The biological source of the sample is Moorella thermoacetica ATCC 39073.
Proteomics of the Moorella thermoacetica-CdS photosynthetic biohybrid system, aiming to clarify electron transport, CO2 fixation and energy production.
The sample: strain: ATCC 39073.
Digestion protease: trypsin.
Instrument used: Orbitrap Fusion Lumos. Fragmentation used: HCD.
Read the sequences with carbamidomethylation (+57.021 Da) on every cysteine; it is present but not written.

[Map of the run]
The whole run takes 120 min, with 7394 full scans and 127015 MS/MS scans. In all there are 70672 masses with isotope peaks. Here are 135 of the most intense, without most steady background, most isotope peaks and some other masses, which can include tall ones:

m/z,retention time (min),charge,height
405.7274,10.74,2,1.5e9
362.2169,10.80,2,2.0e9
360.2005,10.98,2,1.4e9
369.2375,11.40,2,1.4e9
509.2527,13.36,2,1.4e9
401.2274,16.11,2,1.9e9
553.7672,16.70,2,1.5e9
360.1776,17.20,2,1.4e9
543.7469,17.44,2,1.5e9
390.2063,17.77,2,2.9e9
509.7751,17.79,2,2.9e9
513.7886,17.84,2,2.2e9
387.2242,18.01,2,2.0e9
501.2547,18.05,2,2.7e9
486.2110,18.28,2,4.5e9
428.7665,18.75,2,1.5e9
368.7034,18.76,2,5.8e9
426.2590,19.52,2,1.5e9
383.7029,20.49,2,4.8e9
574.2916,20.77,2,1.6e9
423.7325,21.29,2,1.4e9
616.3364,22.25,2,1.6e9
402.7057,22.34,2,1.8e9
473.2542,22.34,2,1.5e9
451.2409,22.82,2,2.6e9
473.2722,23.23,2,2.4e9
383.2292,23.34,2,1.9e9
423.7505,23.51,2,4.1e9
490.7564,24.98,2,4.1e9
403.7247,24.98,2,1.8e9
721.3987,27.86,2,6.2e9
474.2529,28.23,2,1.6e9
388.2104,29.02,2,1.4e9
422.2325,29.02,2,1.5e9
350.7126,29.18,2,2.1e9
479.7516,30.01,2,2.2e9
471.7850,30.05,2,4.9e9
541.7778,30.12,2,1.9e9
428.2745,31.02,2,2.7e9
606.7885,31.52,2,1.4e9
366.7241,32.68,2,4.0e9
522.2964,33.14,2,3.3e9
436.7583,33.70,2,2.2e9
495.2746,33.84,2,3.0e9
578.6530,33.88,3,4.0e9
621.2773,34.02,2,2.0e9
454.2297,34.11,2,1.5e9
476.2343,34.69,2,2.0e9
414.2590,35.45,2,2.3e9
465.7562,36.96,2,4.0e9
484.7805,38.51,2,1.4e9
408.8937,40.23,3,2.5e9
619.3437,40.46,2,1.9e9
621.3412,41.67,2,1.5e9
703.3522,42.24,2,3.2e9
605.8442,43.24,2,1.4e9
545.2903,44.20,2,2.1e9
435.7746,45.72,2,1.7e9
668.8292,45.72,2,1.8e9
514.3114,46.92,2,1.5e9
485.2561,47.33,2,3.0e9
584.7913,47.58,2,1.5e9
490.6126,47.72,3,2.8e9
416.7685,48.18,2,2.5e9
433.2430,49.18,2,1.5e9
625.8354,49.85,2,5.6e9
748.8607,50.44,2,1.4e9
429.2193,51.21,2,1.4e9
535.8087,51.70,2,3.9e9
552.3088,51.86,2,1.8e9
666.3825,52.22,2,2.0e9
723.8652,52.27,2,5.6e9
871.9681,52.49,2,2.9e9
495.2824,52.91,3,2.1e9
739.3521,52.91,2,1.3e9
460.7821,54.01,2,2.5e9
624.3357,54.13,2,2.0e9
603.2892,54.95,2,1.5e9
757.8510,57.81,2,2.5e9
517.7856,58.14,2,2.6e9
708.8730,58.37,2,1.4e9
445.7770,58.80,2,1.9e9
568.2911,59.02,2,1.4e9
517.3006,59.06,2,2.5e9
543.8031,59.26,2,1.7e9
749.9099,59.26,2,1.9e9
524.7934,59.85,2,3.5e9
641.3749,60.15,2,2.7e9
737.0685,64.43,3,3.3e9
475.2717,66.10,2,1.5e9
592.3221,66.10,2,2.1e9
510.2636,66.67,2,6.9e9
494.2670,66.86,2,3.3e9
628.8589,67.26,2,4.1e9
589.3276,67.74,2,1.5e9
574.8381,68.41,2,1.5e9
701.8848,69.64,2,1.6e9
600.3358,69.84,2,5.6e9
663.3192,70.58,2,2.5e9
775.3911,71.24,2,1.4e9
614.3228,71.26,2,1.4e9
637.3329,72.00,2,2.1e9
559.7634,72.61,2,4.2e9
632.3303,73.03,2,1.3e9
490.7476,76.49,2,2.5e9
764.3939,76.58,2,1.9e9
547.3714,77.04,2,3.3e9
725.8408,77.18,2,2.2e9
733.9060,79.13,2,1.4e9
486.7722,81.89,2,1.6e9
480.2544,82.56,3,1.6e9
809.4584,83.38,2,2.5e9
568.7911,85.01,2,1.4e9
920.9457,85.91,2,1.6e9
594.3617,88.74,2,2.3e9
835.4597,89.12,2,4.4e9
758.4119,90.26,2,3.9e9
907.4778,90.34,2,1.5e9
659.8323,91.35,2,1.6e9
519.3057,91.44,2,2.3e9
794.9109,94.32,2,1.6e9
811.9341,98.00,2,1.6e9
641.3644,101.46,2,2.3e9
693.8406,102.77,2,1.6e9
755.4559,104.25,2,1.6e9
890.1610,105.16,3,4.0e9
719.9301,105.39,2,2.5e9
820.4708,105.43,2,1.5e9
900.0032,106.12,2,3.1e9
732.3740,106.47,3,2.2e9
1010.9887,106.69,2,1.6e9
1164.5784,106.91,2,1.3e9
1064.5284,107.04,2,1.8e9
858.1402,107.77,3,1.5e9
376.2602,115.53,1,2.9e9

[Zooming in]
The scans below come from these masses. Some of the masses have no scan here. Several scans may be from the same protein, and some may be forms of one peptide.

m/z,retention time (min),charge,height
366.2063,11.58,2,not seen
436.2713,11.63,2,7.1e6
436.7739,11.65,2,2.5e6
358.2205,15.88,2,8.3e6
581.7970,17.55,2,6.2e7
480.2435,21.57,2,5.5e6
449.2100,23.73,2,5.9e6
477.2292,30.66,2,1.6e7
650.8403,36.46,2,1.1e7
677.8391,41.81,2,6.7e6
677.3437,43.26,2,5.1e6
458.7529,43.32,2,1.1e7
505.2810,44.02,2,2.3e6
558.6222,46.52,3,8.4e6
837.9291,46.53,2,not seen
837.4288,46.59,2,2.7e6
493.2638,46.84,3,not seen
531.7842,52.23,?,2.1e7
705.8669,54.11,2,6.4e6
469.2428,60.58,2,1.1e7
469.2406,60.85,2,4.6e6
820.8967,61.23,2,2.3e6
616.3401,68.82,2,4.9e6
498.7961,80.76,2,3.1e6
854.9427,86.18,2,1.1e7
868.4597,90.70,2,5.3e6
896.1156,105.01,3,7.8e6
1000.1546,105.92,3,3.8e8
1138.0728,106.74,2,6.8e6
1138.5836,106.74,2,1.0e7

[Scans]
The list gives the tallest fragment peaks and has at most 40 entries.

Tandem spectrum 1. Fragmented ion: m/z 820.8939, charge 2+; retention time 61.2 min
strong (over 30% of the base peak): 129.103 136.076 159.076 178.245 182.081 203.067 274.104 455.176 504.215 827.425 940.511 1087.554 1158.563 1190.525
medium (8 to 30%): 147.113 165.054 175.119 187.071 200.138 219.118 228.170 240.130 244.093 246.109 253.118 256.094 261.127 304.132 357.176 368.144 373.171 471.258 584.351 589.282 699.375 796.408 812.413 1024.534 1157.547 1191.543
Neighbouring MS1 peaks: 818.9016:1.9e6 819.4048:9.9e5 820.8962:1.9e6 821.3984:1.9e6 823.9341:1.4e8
Ranked matches: unknown

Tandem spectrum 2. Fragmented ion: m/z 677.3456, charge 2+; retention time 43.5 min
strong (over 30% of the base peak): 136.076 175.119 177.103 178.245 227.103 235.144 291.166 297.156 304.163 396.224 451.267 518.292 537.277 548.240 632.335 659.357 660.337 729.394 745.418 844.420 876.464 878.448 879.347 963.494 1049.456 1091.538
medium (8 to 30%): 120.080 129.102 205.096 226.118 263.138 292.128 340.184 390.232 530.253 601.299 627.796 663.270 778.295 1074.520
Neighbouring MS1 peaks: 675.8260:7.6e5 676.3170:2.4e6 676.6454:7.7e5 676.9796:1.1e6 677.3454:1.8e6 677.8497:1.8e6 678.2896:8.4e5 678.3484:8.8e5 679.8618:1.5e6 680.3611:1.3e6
Ranked matches:
  VYQSMLNGAVGSK, 99%
Source protein: Nucleoside ABC transporter membrane protein (Moth_1951, Q2RH40)
Peak assignments: 136.076 imm(Y) | 963.494 y10 | 235.144 a2 | 745.418 y8 | 632.335 y7 | 518.292 y6 | 876.464 y9 | 537.277 y11-H2O 2+ | 1091.538 y11 | 291.166 y3 | 129.102 y1-H2O | 1074.520 y11-NH3 | 263.138 b2 | 390.232 y4

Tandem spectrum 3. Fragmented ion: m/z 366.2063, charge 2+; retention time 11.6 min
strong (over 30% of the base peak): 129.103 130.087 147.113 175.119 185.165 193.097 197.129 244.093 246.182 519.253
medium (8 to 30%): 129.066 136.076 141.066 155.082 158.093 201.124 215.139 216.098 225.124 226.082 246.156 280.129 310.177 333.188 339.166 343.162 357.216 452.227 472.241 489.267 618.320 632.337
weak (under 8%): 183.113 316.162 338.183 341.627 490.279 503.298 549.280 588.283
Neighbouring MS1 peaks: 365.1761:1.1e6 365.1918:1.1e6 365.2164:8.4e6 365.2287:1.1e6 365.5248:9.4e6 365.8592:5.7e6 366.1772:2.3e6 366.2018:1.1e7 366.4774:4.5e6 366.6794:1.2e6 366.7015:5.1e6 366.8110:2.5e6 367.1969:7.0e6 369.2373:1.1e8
Ranked matches:
  VIGESAR, 99%
Source protein: Nucleoside ABC transporter membrane protein (Moth_1951, Q2RH40)
Peak assignments: 519.253 y5 | 175.119 y1 | 185.165 a2 | 246.156 y2 | 632.337 y6 | 158.093 y1-NH3 | 333.188 y3 | 316.162 y3-NH3

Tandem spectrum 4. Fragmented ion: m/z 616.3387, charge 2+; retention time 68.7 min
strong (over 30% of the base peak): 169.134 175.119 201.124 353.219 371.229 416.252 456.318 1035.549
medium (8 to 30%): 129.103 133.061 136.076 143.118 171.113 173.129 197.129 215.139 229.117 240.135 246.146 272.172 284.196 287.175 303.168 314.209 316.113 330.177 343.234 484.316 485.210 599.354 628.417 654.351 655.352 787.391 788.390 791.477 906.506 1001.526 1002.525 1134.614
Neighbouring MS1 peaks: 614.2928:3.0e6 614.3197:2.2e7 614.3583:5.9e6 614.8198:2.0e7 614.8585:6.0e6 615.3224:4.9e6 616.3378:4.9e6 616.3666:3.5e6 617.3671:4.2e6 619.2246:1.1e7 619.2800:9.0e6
Ranked matches:
  PVEDYLVLQR, 99%
Source protein: Ketoisovalerate ferredoxin oxidoreductase, beta subunit (Moth_0379, Q2RLH6)
Peak assignments: 1035.549 y8 | 175.119 y1 | 169.134 a2 | 1134.614 y9 | 906.506 y7 | 197.129 b2 | 791.477 y6 | 136.076 imm(Y) | 628.417 y5

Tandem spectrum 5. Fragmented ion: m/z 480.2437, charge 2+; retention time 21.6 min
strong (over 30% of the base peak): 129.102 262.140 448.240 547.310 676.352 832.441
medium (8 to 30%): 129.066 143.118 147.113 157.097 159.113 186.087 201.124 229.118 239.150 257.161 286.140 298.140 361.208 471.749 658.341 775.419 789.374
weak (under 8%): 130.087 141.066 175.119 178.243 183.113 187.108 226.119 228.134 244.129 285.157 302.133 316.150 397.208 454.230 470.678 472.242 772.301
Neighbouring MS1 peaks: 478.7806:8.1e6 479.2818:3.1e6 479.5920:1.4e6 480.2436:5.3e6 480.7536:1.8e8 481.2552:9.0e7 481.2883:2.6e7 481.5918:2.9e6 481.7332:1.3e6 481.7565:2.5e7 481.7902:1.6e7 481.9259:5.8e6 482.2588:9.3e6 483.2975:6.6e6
Ranked matches:
  GIGAEEVER, 90%
Source protein: Ketoisovalerate ferredoxin oxidoreductase, beta subunit (Moth_0379, Q2RLH6)
Peak assignments: 789.374 y7 | 143.118 a2 | 175.119 y1 | 228.134 b3
Further peaks fit a co-eluting peptide: GAGVEVSVDK (2+), giving 129.066 b2 | 147.113 y1 | 186.087 b3 | 262.140 y2 | 285.157 b4 | 361.208 y3 | 448.240 y4 | 547.310 y5 | 676.352 y6 | 775.419 y7 | 832.441 y8

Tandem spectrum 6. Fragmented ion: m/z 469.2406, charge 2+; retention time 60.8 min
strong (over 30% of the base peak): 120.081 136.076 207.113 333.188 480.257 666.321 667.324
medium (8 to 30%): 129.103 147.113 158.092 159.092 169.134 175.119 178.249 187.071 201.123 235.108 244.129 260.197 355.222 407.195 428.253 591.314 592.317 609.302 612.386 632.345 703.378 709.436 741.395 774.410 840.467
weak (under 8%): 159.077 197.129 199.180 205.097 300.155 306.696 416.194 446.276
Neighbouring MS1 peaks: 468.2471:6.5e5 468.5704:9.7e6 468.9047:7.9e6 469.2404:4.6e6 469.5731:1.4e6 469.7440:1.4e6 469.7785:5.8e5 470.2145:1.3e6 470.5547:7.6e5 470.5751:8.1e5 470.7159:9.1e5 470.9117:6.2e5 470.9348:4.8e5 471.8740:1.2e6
Ranked matches:
  YAAADWLK, 90%
Source protein: Octanoyltransferase LipM (lipM, Q2RH52)
Peak assignments: 136.076 imm(Y) | 207.113 a2 | 703.378 y6 | 774.410 y7 | 235.108 b2 | 129.103 y1-H2O | 159.092 imm(W) | 147.113 y1 | 260.197 y2 | 632.345 y5 | 446.276 y3
Further peaks fit a co-eluting peptide: KDLAYFGEFGTR (3+), giving 175.119 y1 | 244.129 b2 | 333.188 y3 | 428.253 b4 | 480.257 y4 | 591.314 b5 | 609.302 y5 | 666.321 y6

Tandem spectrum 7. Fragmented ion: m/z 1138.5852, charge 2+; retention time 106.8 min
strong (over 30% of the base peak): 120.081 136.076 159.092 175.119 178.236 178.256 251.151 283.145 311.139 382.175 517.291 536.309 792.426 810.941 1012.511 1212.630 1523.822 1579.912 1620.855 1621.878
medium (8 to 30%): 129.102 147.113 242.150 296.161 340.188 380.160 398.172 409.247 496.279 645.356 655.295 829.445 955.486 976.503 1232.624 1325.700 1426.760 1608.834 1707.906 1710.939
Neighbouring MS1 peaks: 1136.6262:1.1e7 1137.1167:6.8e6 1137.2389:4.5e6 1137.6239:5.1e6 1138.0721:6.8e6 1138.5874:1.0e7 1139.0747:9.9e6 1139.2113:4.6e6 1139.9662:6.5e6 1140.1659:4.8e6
Ranked matches:
  FYAWSPPTISLGYFQQLEK with an M+1 precursor, 90%
Source protein: Octanoyltransferase LipM (lipM, Q2RH52)
Peak assignments: 810.941 y14 2+ | 311.139 b2 | 1620.855 y14 | 283.145 a2 | 382.175 b3 | 1212.630 y10 | 1012.511 y8 | 159.092 imm(W) | 136.076 imm(Y) | 1523.822 y13 | 120.081 imm(F) | 517.291 y4 | 792.426 y6 | 655.295 b5 | 296.161 internal PPT | 1707.906 y15 | 409.247 internal PPTI | 129.102 y1-H2O | 147.113 y1 | 496.279 internal PPTIS | 1426.760 y12 | 242.150 internal QL | 645.356 y5 | 1325.700 y11 | 955.486 y7

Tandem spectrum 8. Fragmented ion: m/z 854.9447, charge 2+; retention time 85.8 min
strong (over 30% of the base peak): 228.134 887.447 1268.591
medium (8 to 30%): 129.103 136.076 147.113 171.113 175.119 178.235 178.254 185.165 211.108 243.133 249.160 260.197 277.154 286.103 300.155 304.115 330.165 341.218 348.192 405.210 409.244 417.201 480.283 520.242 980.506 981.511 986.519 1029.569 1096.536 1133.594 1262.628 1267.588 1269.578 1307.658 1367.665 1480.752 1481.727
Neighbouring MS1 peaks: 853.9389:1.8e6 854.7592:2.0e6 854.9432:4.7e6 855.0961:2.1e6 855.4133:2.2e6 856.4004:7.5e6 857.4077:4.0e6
Ranked matches:
  LYAVEFVPGGLTEGEK, 90%
Source protein: Octanoyltransferase LipM (lipM, Q2RH52)
Peak assignments: 887.447 y9 | 228.134 internal GGL | 348.192 b3 | 277.154 b2 | 249.160 a2 | 136.076 imm(Y) | 129.103 y1-H2O | 986.519 y10 | 1262.628 y12 | 1133.594 y11 | 300.155 internal AVE | 147.113 y1

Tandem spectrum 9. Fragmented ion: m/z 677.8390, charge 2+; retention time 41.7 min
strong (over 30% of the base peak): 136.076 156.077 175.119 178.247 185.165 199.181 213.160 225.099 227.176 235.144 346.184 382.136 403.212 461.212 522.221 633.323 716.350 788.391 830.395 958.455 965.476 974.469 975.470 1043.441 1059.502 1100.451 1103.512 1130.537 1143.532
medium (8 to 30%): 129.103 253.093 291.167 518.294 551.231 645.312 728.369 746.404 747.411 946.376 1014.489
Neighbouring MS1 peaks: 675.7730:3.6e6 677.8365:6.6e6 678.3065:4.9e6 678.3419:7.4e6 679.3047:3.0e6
Compared with scan 2, the neutral mass is about 0.99 Da heavier. Recurring here: that scan's y3 and y6. Moved by the same mass: that scan's y7 to 633.323, y8 to 746.404.
Ranked matches:
  VYQSMLN(+0.98)GAVGSK, 80%
Source protein: Nucleoside ABC transporter membrane protein (Moth_1951, Q2RH40), if the peptide is right
Peak assignments: 136.076 imm(Y) | 235.144 a2 | 633.323 y7 | 1103.512 b11-H2O | 461.212 b4-NH3 | 291.167 y3 | 746.404 y8 | 518.294 y6 | 129.103 y1-H2O

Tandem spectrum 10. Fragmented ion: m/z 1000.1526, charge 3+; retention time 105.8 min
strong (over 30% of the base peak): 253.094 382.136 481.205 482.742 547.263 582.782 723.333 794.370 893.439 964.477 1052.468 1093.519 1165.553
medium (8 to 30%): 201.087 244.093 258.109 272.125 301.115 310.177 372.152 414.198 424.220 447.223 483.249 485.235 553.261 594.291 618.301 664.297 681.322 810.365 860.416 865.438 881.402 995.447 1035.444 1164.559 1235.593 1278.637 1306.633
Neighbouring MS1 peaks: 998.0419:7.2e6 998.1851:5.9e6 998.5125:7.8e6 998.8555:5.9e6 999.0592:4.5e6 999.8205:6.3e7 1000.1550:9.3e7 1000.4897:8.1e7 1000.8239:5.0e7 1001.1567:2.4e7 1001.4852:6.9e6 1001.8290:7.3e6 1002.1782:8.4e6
Ranked matches: no confident match
A peptide near this m/z would explain some peaks: DHEVLEAVAEAAAGENLLLGNAEQENYK (3+), giving 253.094 b2 | 310.177 y2 | 382.136 b3 | 424.220 y3 | 481.205 b4 | 553.261 y4 | 594.291 b5 | 681.322 y5 | 723.333 b6 | 794.370 b7 | 810.365 y6 | 881.402 y7 | 893.439 b8 | 964.477 b9 | 995.447 y8 | 1052.468 y9 | 1093.519 b10 | 1164.559 b11 | 1165.553 y10 | 1235.593 b12 | 1278.637 y11 | 1306.633 b13

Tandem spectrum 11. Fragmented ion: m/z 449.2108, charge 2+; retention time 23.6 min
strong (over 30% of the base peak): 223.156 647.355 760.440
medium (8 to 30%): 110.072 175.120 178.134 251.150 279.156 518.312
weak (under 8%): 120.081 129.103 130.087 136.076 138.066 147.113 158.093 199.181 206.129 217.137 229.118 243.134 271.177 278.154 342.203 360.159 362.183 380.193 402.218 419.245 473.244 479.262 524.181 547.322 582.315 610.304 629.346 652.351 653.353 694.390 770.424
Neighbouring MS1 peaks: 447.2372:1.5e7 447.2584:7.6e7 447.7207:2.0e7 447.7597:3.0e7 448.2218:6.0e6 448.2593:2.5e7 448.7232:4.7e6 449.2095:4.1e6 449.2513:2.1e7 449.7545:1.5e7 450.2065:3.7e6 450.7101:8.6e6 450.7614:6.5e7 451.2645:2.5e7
Ranked matches: no reliable match
A peptide near this m/z would explain some peaks: HIEVMIR (2+), giving 175.120 y1 | 251.150 b2 | 380.193 b3 | 419.245 y3 | 479.262 b4 | 518.312 y4 | 610.304 b5 | 647.355 y5 | 760.440 y6

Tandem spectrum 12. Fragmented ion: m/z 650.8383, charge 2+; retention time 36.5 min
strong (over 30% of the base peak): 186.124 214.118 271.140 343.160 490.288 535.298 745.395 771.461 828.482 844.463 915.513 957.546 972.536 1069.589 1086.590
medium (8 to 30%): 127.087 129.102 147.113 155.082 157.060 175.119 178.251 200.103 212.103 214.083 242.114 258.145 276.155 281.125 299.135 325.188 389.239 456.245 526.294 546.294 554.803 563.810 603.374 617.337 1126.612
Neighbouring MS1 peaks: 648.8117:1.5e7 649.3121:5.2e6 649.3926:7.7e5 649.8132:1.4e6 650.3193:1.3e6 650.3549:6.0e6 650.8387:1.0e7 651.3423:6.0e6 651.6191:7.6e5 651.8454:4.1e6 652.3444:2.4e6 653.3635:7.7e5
Ranked matches:
  SSGPGSGPALTLEK, 90%
Source protein: Nucleoside ABC transporter membrane protein (Moth_1951, Q2RH40)
Peak assignments: 828.482 y8 | 535.298 y11 2+ | 972.536 y10 | 771.461 y7 | 915.513 y9 | 490.288 y4 | 1069.589 y11 | 563.810 y12 2+ | 127.087 internal GP-CO | 155.082 internal GP | 526.294 y11-H2O 2+ | 389.239 y3 | 299.135 internal SGPG | 276.155 y2 | 147.113 y1 | 554.803 y12-H2O 2+ | 212.103 internal GPG | 258.145 y2-H2O | 603.374 y5 | 214.083 b3-H2O | 242.114 internal SGP | 157.060 b2-H2O | 1126.612 y12 | 129.102 y1-H2O
Further peaks fit a co-eluting peptide: NVELVQSNIQR (2+), giving 175.119 y1 | 214.118 b2 | 343.160 b3 | 456.245 b4 | 617.337 y5 | 745.395 y6 | 844.463 y7 | 957.546 y8 | 1086.590 y9

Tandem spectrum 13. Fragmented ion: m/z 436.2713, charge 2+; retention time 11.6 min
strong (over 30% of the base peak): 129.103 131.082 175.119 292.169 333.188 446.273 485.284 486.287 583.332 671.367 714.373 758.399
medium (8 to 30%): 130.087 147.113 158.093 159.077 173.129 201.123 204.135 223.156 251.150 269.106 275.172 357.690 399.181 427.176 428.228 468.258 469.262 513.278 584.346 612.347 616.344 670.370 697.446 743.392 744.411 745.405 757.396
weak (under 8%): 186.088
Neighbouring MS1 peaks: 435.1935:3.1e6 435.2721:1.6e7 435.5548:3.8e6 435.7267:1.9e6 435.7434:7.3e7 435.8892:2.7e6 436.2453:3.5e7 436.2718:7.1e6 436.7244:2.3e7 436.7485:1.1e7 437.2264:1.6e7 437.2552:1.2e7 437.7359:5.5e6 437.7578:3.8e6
Ranked matches:
  RVEAGVIK, 70%
Source protein: Octanoyltransferase LipM (lipM, Q2RH52), if the peptide is right
Peak assignments: 485.284 a5 | 129.103 y1-H2O | 612.347 b6 | 147.113 y1 | 130.087 y1-NH3 | 513.278 b5
Further peaks fit a co-eluting peptide: SAMHLASR (2+), giving 159.077 b2 | 175.119 y1 | 333.188 y3 | 427.176 b4 | 446.273 y4 | 583.332 y5 | 714.373 y6

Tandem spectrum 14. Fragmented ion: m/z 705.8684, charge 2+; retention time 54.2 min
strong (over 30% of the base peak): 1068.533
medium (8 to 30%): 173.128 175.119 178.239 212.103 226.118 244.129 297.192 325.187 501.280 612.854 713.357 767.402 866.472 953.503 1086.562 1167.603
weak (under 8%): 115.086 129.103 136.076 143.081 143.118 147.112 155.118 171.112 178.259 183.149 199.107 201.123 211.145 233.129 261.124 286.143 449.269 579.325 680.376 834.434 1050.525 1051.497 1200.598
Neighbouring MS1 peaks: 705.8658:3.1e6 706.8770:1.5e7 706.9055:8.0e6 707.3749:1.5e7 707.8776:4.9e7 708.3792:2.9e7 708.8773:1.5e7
Ranked matches:
  AATVNSVSTYLQR with an M+1 precursor, 90%
Source protein: Uncharacterized protein (Moth_0695, Q2RKM5)
Peak assignments: 226.118 b3-H2O | 767.402 y6 | 953.503 y8 | 866.472 y7 | 244.129 b3 | 175.119 y1 | 325.187 b4-H2O | 136.076 imm(Y) | 680.376 y5 | 143.081 b2 | 1050.525 y9-NH3 | 579.325 y4 | 115.086 a2

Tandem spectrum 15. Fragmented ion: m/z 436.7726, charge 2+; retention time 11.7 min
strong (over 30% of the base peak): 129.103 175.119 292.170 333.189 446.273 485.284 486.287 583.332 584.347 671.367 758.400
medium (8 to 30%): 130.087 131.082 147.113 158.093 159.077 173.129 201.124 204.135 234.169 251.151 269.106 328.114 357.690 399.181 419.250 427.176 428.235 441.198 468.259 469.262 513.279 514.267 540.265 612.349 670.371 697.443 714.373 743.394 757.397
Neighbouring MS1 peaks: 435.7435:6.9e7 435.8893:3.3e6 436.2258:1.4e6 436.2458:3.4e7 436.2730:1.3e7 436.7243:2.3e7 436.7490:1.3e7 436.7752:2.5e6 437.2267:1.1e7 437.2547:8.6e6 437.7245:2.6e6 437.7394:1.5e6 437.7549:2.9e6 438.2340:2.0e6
Ranked matches:
  RVEAGVIK with an M+1 precursor, 65%
Source protein: Octanoyltransferase LipM (lipM, Q2RH52), if the peptide is right
Peak assignments: 485.284 a5 | 129.103 y1-H2O | 584.347 a6 | 612.349 b6 | 147.113 y1 | 130.087 y1-NH3 | 513.279 b5

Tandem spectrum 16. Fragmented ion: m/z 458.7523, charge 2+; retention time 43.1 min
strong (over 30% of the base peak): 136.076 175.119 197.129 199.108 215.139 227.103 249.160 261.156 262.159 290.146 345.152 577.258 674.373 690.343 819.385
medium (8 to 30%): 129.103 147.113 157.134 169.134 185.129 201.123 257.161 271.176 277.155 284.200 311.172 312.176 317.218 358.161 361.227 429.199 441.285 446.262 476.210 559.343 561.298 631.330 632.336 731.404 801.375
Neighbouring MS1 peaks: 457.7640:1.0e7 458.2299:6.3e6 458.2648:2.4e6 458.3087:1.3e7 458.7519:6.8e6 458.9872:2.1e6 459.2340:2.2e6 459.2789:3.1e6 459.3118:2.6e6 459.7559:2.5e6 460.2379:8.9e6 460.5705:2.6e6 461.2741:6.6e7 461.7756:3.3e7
Ranked matches:
  EIDLEAVK, 90%
Source protein: Octanoyltransferase LipM (lipM, Q2RH52)
Peak assignments: 674.373 y6 | 215.139 a2 | 446.262 y4 | 147.113 y1 | 317.218 y3 | 129.103 y1-H2O | 559.343 y5 | 358.161 b3

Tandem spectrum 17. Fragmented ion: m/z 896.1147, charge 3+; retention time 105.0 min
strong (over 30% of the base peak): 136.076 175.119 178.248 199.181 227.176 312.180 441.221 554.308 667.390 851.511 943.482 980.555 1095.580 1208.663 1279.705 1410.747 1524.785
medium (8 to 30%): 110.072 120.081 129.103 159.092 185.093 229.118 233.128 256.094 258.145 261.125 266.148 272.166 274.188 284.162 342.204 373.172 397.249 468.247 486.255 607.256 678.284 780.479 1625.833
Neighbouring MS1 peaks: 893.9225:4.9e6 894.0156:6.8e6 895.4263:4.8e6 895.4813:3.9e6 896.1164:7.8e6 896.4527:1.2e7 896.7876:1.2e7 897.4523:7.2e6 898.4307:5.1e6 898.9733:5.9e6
Ranked matches:
  LLDTGVSDPYTNMAIDEAILLEHR, 99%
Source protein: Octanoyltransferase LipM (lipM, Q2RH52)
Peak assignments: 1095.580 y9 | 1279.705 y11 | 199.181 a2 | 1208.663 y10 | 667.390 y5 | 312.180 y2 | 980.555 y8 | 554.308 y4 | 175.119 y1 | 851.511 y7 | 227.176 b2 | 1410.747 y12 | 441.221 y3 | 136.076 imm(Y) | 1524.785 y13 | 943.482 y16 2+ | 229.118 internal LD | 1625.833 y14 | 780.479 y6 | 342.204 b3 | 233.128 internal PY-CO | 110.072 imm(H) | 373.172 internal DTGV | 607.256 internal PYTNM | 261.125 internal PY | 258.145 internal TGV

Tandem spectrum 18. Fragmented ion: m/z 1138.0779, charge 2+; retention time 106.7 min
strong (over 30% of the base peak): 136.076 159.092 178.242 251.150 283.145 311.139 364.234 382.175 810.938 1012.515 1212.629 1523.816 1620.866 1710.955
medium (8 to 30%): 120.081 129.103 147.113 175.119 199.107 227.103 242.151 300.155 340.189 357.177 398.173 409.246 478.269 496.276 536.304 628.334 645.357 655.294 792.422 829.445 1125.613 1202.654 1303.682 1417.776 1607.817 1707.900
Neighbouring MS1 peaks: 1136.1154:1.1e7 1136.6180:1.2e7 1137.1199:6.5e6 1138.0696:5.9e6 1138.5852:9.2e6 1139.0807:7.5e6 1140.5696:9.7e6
Ranked matches:
  FYAWSPPTISLGYFQQLEK, 99%
Source protein: Octanoyltransferase LipM (lipM, Q2RH52)
Peak assignments: 1620.866 y14 | 810.938 y14 2+ | 311.139 b2 | 283.145 a2 | 1212.629 y10 | 1012.515 y8 | 136.076 imm(Y) | 382.175 b3 | 159.092 imm(W) | 1523.816 y13 | 120.081 imm(F) | 792.422 y6 | 409.246 internal PPTI | 242.151 internal QL | 655.294 b5 | 1707.900 y15 | 129.103 y1-H2O | 1125.613 y9 | 199.107 internal PT | 147.113 y1 | 645.357 y5 | 496.276 internal PPTIS | 628.334 y5-NH3

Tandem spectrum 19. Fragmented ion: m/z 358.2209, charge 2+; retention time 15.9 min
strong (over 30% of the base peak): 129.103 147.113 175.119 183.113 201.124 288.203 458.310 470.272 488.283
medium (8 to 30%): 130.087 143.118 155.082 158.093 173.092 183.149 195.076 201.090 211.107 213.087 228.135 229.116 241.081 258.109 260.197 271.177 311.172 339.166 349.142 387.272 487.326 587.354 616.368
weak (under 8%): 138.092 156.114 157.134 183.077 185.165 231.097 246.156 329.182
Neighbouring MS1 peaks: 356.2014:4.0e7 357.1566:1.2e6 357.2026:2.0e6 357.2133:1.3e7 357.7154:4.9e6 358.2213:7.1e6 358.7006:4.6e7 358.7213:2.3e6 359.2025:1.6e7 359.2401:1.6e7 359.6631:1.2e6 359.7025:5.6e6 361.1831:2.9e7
Ranked matches:
  VEAGVIK, 98%
Source protein: Octanoyltransferase LipM (lipM, Q2RH52)
Peak assignments: 201.124 a2 | 129.103 y1-H2O | 147.113 y1 | 260.197 y2 | 130.087 y1-NH3 | 487.326 y5 | 616.368 y6 | 228.135 internal AGV | 339.166 b4-H2O | 229.116 b2 | 211.107 b2-H2O | 258.109 internal EAG

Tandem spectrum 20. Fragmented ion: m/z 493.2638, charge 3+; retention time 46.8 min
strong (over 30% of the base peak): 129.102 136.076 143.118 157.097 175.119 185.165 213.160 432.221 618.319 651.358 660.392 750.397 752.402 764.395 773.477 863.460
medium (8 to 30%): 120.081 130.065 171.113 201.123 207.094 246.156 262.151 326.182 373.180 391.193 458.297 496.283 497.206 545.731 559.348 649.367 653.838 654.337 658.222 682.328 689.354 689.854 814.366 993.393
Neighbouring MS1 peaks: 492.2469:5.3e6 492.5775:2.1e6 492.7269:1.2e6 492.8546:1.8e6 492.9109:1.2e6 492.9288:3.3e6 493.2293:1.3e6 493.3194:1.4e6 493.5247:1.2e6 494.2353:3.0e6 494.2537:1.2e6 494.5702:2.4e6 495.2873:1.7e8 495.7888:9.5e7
Ranked matches:
  VAADEKVDVEFVR with an M+1 precursor, 90%
Source protein: 5-hydroxybenzimidazole synthase BzaB (bzaB, Q2RHR5)
Peak assignments: 175.119 y1 | 764.395 y6 | 863.460 y7 | 618.319 y10 2+ | 143.118 a2 | 171.113 b2 | 120.081 imm(F) | 654.337 y11 2+ isotope | 649.367 y5 | 689.854 y12 2+ isotope | 653.838 y11 2+ | 496.283 y8 2+ | 689.354 y12 2+
Further peaks fit a co-eluting peptide: VLITTPTIK (2+), giving 213.160 b2 | 458.297 y4 | 559.348 y5 | 660.392 y6 | 773.477 y7

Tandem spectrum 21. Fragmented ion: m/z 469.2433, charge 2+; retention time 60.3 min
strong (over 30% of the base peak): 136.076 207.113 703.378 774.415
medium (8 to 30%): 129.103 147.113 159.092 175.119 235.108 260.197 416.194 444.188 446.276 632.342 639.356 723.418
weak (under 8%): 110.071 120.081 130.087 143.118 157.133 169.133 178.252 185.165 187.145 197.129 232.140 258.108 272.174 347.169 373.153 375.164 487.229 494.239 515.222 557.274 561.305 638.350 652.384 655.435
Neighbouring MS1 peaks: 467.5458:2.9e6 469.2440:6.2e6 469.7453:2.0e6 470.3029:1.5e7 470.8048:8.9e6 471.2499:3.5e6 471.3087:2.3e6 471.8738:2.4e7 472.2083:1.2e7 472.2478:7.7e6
The same precursor as scan 6. Recurring here: that scan's b2, y1, y2, y3, y5, y6 and y7.
Ranked matches:
  YAAADWLK, 99%
Source protein: Octanoyltransferase LipM (lipM, Q2RH52)
Peak assignments: 136.076 imm(Y) | 207.113 a2 | 703.378 y6 | 774.415 y7 | 235.108 b2 | 632.342 y5 | 446.276 y3 | 147.113 y1 | 159.092 imm(W) | 444.188 internal AADW | 260.197 y2 | 129.103 y1-H2O | 561.305 y4 | 130.087 y1-NH3 | 258.108 internal AAD | 373.153 internal ADW

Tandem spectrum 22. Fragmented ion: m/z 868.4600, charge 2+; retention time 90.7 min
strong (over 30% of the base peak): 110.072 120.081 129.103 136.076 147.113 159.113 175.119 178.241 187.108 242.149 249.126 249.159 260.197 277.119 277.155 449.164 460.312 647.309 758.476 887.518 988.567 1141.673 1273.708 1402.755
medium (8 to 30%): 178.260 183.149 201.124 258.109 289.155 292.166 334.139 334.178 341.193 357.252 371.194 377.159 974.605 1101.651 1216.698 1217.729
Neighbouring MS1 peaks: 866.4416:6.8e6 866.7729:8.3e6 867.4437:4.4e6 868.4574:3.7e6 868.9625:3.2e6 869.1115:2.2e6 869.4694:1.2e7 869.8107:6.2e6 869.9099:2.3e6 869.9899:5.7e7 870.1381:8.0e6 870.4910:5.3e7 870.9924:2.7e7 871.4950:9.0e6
Ranked matches:
  SVFEGDITEGQISLLK, 99%
Source protein: CRISPR-associated endoribonuclease Cas2 2 (cas2-2, Q2RHR2)
Peak assignments: 988.567 y9 | 120.081 imm(F) | 1273.708 y12 | 159.113 a2 | 277.119 internal FE | 129.103 y1-H2O | 758.476 y7 | 187.108 b2 | 460.312 y4 | 449.164 internal FEGD | 1402.755 y13 | 887.518 y8 | 147.113 y1 | 242.149 internal QI | 260.197 y2 | 1101.651 y10 | 201.124 internal IS | 334.178 b3 | 334.139 internal FEG

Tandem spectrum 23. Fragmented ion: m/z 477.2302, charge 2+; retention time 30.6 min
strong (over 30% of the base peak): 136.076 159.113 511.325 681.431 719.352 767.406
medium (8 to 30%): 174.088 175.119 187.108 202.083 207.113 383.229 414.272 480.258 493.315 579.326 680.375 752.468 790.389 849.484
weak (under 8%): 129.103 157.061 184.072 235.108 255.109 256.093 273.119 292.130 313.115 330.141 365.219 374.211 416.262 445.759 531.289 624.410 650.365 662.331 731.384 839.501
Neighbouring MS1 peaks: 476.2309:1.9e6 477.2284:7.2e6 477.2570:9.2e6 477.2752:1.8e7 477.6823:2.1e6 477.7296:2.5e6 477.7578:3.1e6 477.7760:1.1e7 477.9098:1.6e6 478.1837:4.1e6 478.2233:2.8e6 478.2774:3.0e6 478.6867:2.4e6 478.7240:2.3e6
Ranked matches:
  YAGMNIER, 99%
Source protein: Nucleoside ABC transporter membrane protein (Moth_1951, Q2RH40)
Peak assignments: 719.352 y6 | 136.076 imm(Y) | 790.389 y7 | 207.113 a2 | 175.119 y1 | 531.289 y4 | 235.108 b2 | 292.130 b3 | 662.331 y5
Further peaks fit a co-eluting peptide: NSAGLPPGLK (2+), giving 202.083 b2 | 273.119 b3 | 330.141 b4 | 414.272 y4 | 511.325 y5 | 624.410 y6 | 681.431 y7 | 752.468 y8 | 839.501 y9

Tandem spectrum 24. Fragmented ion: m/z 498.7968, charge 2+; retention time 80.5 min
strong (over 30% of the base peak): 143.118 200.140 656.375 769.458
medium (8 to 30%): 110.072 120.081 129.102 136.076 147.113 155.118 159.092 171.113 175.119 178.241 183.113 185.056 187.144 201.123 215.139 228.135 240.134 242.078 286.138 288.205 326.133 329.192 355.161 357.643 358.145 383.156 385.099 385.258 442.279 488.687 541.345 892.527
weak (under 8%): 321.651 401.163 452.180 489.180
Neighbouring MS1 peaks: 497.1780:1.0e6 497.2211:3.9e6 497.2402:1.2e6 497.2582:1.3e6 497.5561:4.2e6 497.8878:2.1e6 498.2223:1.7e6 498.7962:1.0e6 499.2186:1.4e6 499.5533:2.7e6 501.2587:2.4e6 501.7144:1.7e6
Ranked matches:
  NILDVLGPR, 99%
Source protein: Ketoisovalerate ferredoxin oxidoreductase, beta subunit (Moth_0379, Q2RLH6)
Peak assignments: 769.458 y7 | 200.140 a2 | 143.118 internal LG-CO | 656.375 y6 | 175.119 y1 | 541.345 y5 | 228.135 b2 | 171.113 internal LG | 442.279 y4 | 329.192 y3

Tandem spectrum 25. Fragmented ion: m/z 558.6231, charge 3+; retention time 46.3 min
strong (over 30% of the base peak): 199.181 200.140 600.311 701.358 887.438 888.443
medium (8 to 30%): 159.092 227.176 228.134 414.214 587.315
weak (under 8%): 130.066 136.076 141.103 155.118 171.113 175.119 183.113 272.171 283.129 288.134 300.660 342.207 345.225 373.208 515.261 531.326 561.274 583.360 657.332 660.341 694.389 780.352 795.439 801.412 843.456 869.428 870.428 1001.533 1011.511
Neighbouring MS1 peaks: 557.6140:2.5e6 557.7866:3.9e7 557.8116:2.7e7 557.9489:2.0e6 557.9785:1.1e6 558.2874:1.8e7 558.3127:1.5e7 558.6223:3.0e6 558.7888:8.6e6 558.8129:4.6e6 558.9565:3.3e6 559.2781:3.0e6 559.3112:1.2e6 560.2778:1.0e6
Ranked matches:
  AVLHDDEVTYSVVAR, 90%
Source protein: Octanoyltransferase LipM (lipM, Q2RH52)
Peak assignments: 531.326 y5 | 175.119 y1 | 136.076 imm(Y) | 694.389 y6 | 561.274 y10-NH3 2+ | 780.352 b7 | 171.113 b2 | 345.225 y3 | 795.439 y7
Further peaks fit a co-eluting peptide: NLWTPEQAR (2+), giving 228.134 b2 | 414.214 b3 | 515.261 b4 | 600.311 y5 | 701.358 y6 | 887.438 y7

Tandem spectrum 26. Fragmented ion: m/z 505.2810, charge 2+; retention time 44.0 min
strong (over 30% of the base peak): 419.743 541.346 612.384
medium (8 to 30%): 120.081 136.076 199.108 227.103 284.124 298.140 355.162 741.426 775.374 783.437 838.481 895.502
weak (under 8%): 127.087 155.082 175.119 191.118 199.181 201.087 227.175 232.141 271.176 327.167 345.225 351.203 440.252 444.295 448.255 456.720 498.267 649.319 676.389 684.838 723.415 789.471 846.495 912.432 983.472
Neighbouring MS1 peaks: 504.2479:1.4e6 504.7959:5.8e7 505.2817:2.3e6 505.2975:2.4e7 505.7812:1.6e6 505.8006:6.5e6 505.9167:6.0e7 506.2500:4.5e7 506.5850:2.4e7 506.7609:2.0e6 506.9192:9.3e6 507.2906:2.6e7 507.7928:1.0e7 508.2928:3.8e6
Ranked matches:
  YGISETIVK, 90%
Source protein: Nucleoside ABC transporter membrane protein (Moth_1951, Q2RH40)
Peak assignments: 136.076 imm(Y) | 676.389 y6 | 846.495 y8 | 789.471 y7
Further peaks fit a co-eluting peptide: LGPEAPVLGR (2+), giving 175.119 y1 | 232.141 y2 | 345.225 y3 | 444.295 y4 | 541.346 y5 | 612.384 y6 | 741.426 y7 | 838.481 y8 | 895.502 y9

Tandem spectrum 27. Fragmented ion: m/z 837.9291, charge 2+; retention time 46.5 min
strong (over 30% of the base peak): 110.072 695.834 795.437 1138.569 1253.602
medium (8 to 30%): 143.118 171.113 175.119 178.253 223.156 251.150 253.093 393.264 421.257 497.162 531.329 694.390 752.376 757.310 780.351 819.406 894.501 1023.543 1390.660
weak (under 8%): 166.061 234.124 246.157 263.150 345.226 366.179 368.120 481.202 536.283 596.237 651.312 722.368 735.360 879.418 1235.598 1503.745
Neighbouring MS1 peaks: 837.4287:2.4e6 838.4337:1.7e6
Ranked matches:
  AVLHDDEVTYSVVAR with an M+1 precursor, 99%
Source protein: Octanoyltransferase LipM (lipM, Q2RH52)
Peak assignments: 1253.602 y11 | 695.834 y12 2+ | 110.072 imm(H) | 1138.569 y10 | 795.437 y7 | 1390.660 y12 | 1023.543 y9 | 894.501 y8 | 251.150 internal LH | 253.093 internal HD | 175.119 y1 | 143.118 a2 | 171.113 b2 | 752.376 y13 2+ | 393.264 a4 | 421.257 b4 | 531.329 y5 | 497.162 internal HDDE | 780.351 b7 | 223.156 internal LH-CO | 694.390 y6 | 368.120 internal HDD | 246.157 y2 | 366.179 internal LHD | 1503.745 y13 | 1235.598 y11-H2O | 651.312 b6 | 536.283 b5 | 345.226 y3 | 481.202 internal LHDD | 879.418 b8

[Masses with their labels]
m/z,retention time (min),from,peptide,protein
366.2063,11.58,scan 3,VIGESAR,Nucleoside ABC transporter membrane protein (Q2RH40)
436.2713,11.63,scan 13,RVEAGVIK (uncertain),"lipM, if the peptide is right"
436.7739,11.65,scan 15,RVEAGVIK with an M+1 precursor (uncertain),"lipM, if the peptide is right"
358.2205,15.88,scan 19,VEAGVIK,lipM
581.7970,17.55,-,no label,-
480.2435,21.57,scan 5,GIGAEEVER,"Ketoisovalerate ferredoxin oxidoreductase, beta subunit (Q2RLH6)"
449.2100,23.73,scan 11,no label,-
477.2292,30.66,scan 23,YAGMNIER,Nucleoside ABC transporter membrane protein (Q2RH40)
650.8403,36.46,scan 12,SSGPGSGPALTLEK,Nucleoside ABC transporter membrane protein (Q2RH40)
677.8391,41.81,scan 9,VYQSMLN(+0.98)GAVGSK (uncertain),"Nucleoside ABC transporter membrane protein (Q2RH40), if the peptide is right"
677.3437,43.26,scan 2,VYQSMLNGAVGSK,Nucleoside ABC transporter membrane protein (Q2RH40)
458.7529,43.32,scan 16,EIDLEAVK,lipM
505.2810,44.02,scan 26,YGISETIVK,Nucleoside ABC transporter membrane protein (Q2RH40)
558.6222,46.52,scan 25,AVLHDDEVTYSVVAR,lipM
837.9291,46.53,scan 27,AVLHDDEVTYSVVAR with an M+1 precursor,lipM
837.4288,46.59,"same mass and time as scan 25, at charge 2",AVLHDDEVTYSVVAR,lipM
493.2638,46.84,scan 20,VAADEKVDVEFVR with an M+1 precursor,bzaB
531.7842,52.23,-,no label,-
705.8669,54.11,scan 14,AATVNSVSTYLQR with an M+1 precursor,Uncharacterized protein (Q2RKM5)
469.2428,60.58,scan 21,YAAADWLK,lipM
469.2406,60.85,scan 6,YAAADWLK,lipM
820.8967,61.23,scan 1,no label,-
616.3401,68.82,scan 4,PVEDYLVLQR,"Ketoisovalerate ferredoxin oxidoreductase, beta subunit (Q2RLH6)"
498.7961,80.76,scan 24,NILDVLGPR,"Ketoisovalerate ferredoxin oxidoreductase, beta subunit (Q2RLH6)"
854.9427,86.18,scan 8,LYAVEFVPGGLTEGEK,lipM
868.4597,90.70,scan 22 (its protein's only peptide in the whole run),SVFEGDITEGQISLLK,cas2-2 (rests on one peptide)
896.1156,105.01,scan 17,LLDTGVSDPYTNMAIDEAILLEHR,lipM
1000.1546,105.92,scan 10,no label,-
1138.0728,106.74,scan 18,FYAWSPPTISLGYFQQLEK,lipM
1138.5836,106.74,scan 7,FYAWSPPTISLGYFQQLEK with an M+1 precursor,lipM

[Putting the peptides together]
- Scans 2, 3, 12, 23 and 26: 5 peptides of Nucleoside ABC transporter membrane protein (Moth_1951, Q2RH40). These scans cover residues 13-26, 64-85, 245-251 and 255-262 of its 373 residues. Scan 9 may belong here too.
- Scans 4, 5 and 24: 3 peptides of Ketoisovalerate ferredoxin oxidoreductase, beta subunit (Moth_0379, Q2RLH6). These scans cover residues 27-35, 248-257 and 261-269 of its 288 residues.
- Scans 6, 7, 8, 16, 17, 18, 19, 21, 25 and 27: 7 peptides of Octanoyltransferase LipM (lipM, Q2RH52). These scans cover residues 8-31, 41-67, 82-96, 223-229, 239-254 and 264-271 of its 273 residues. Scans 13 and 15 may belong here too.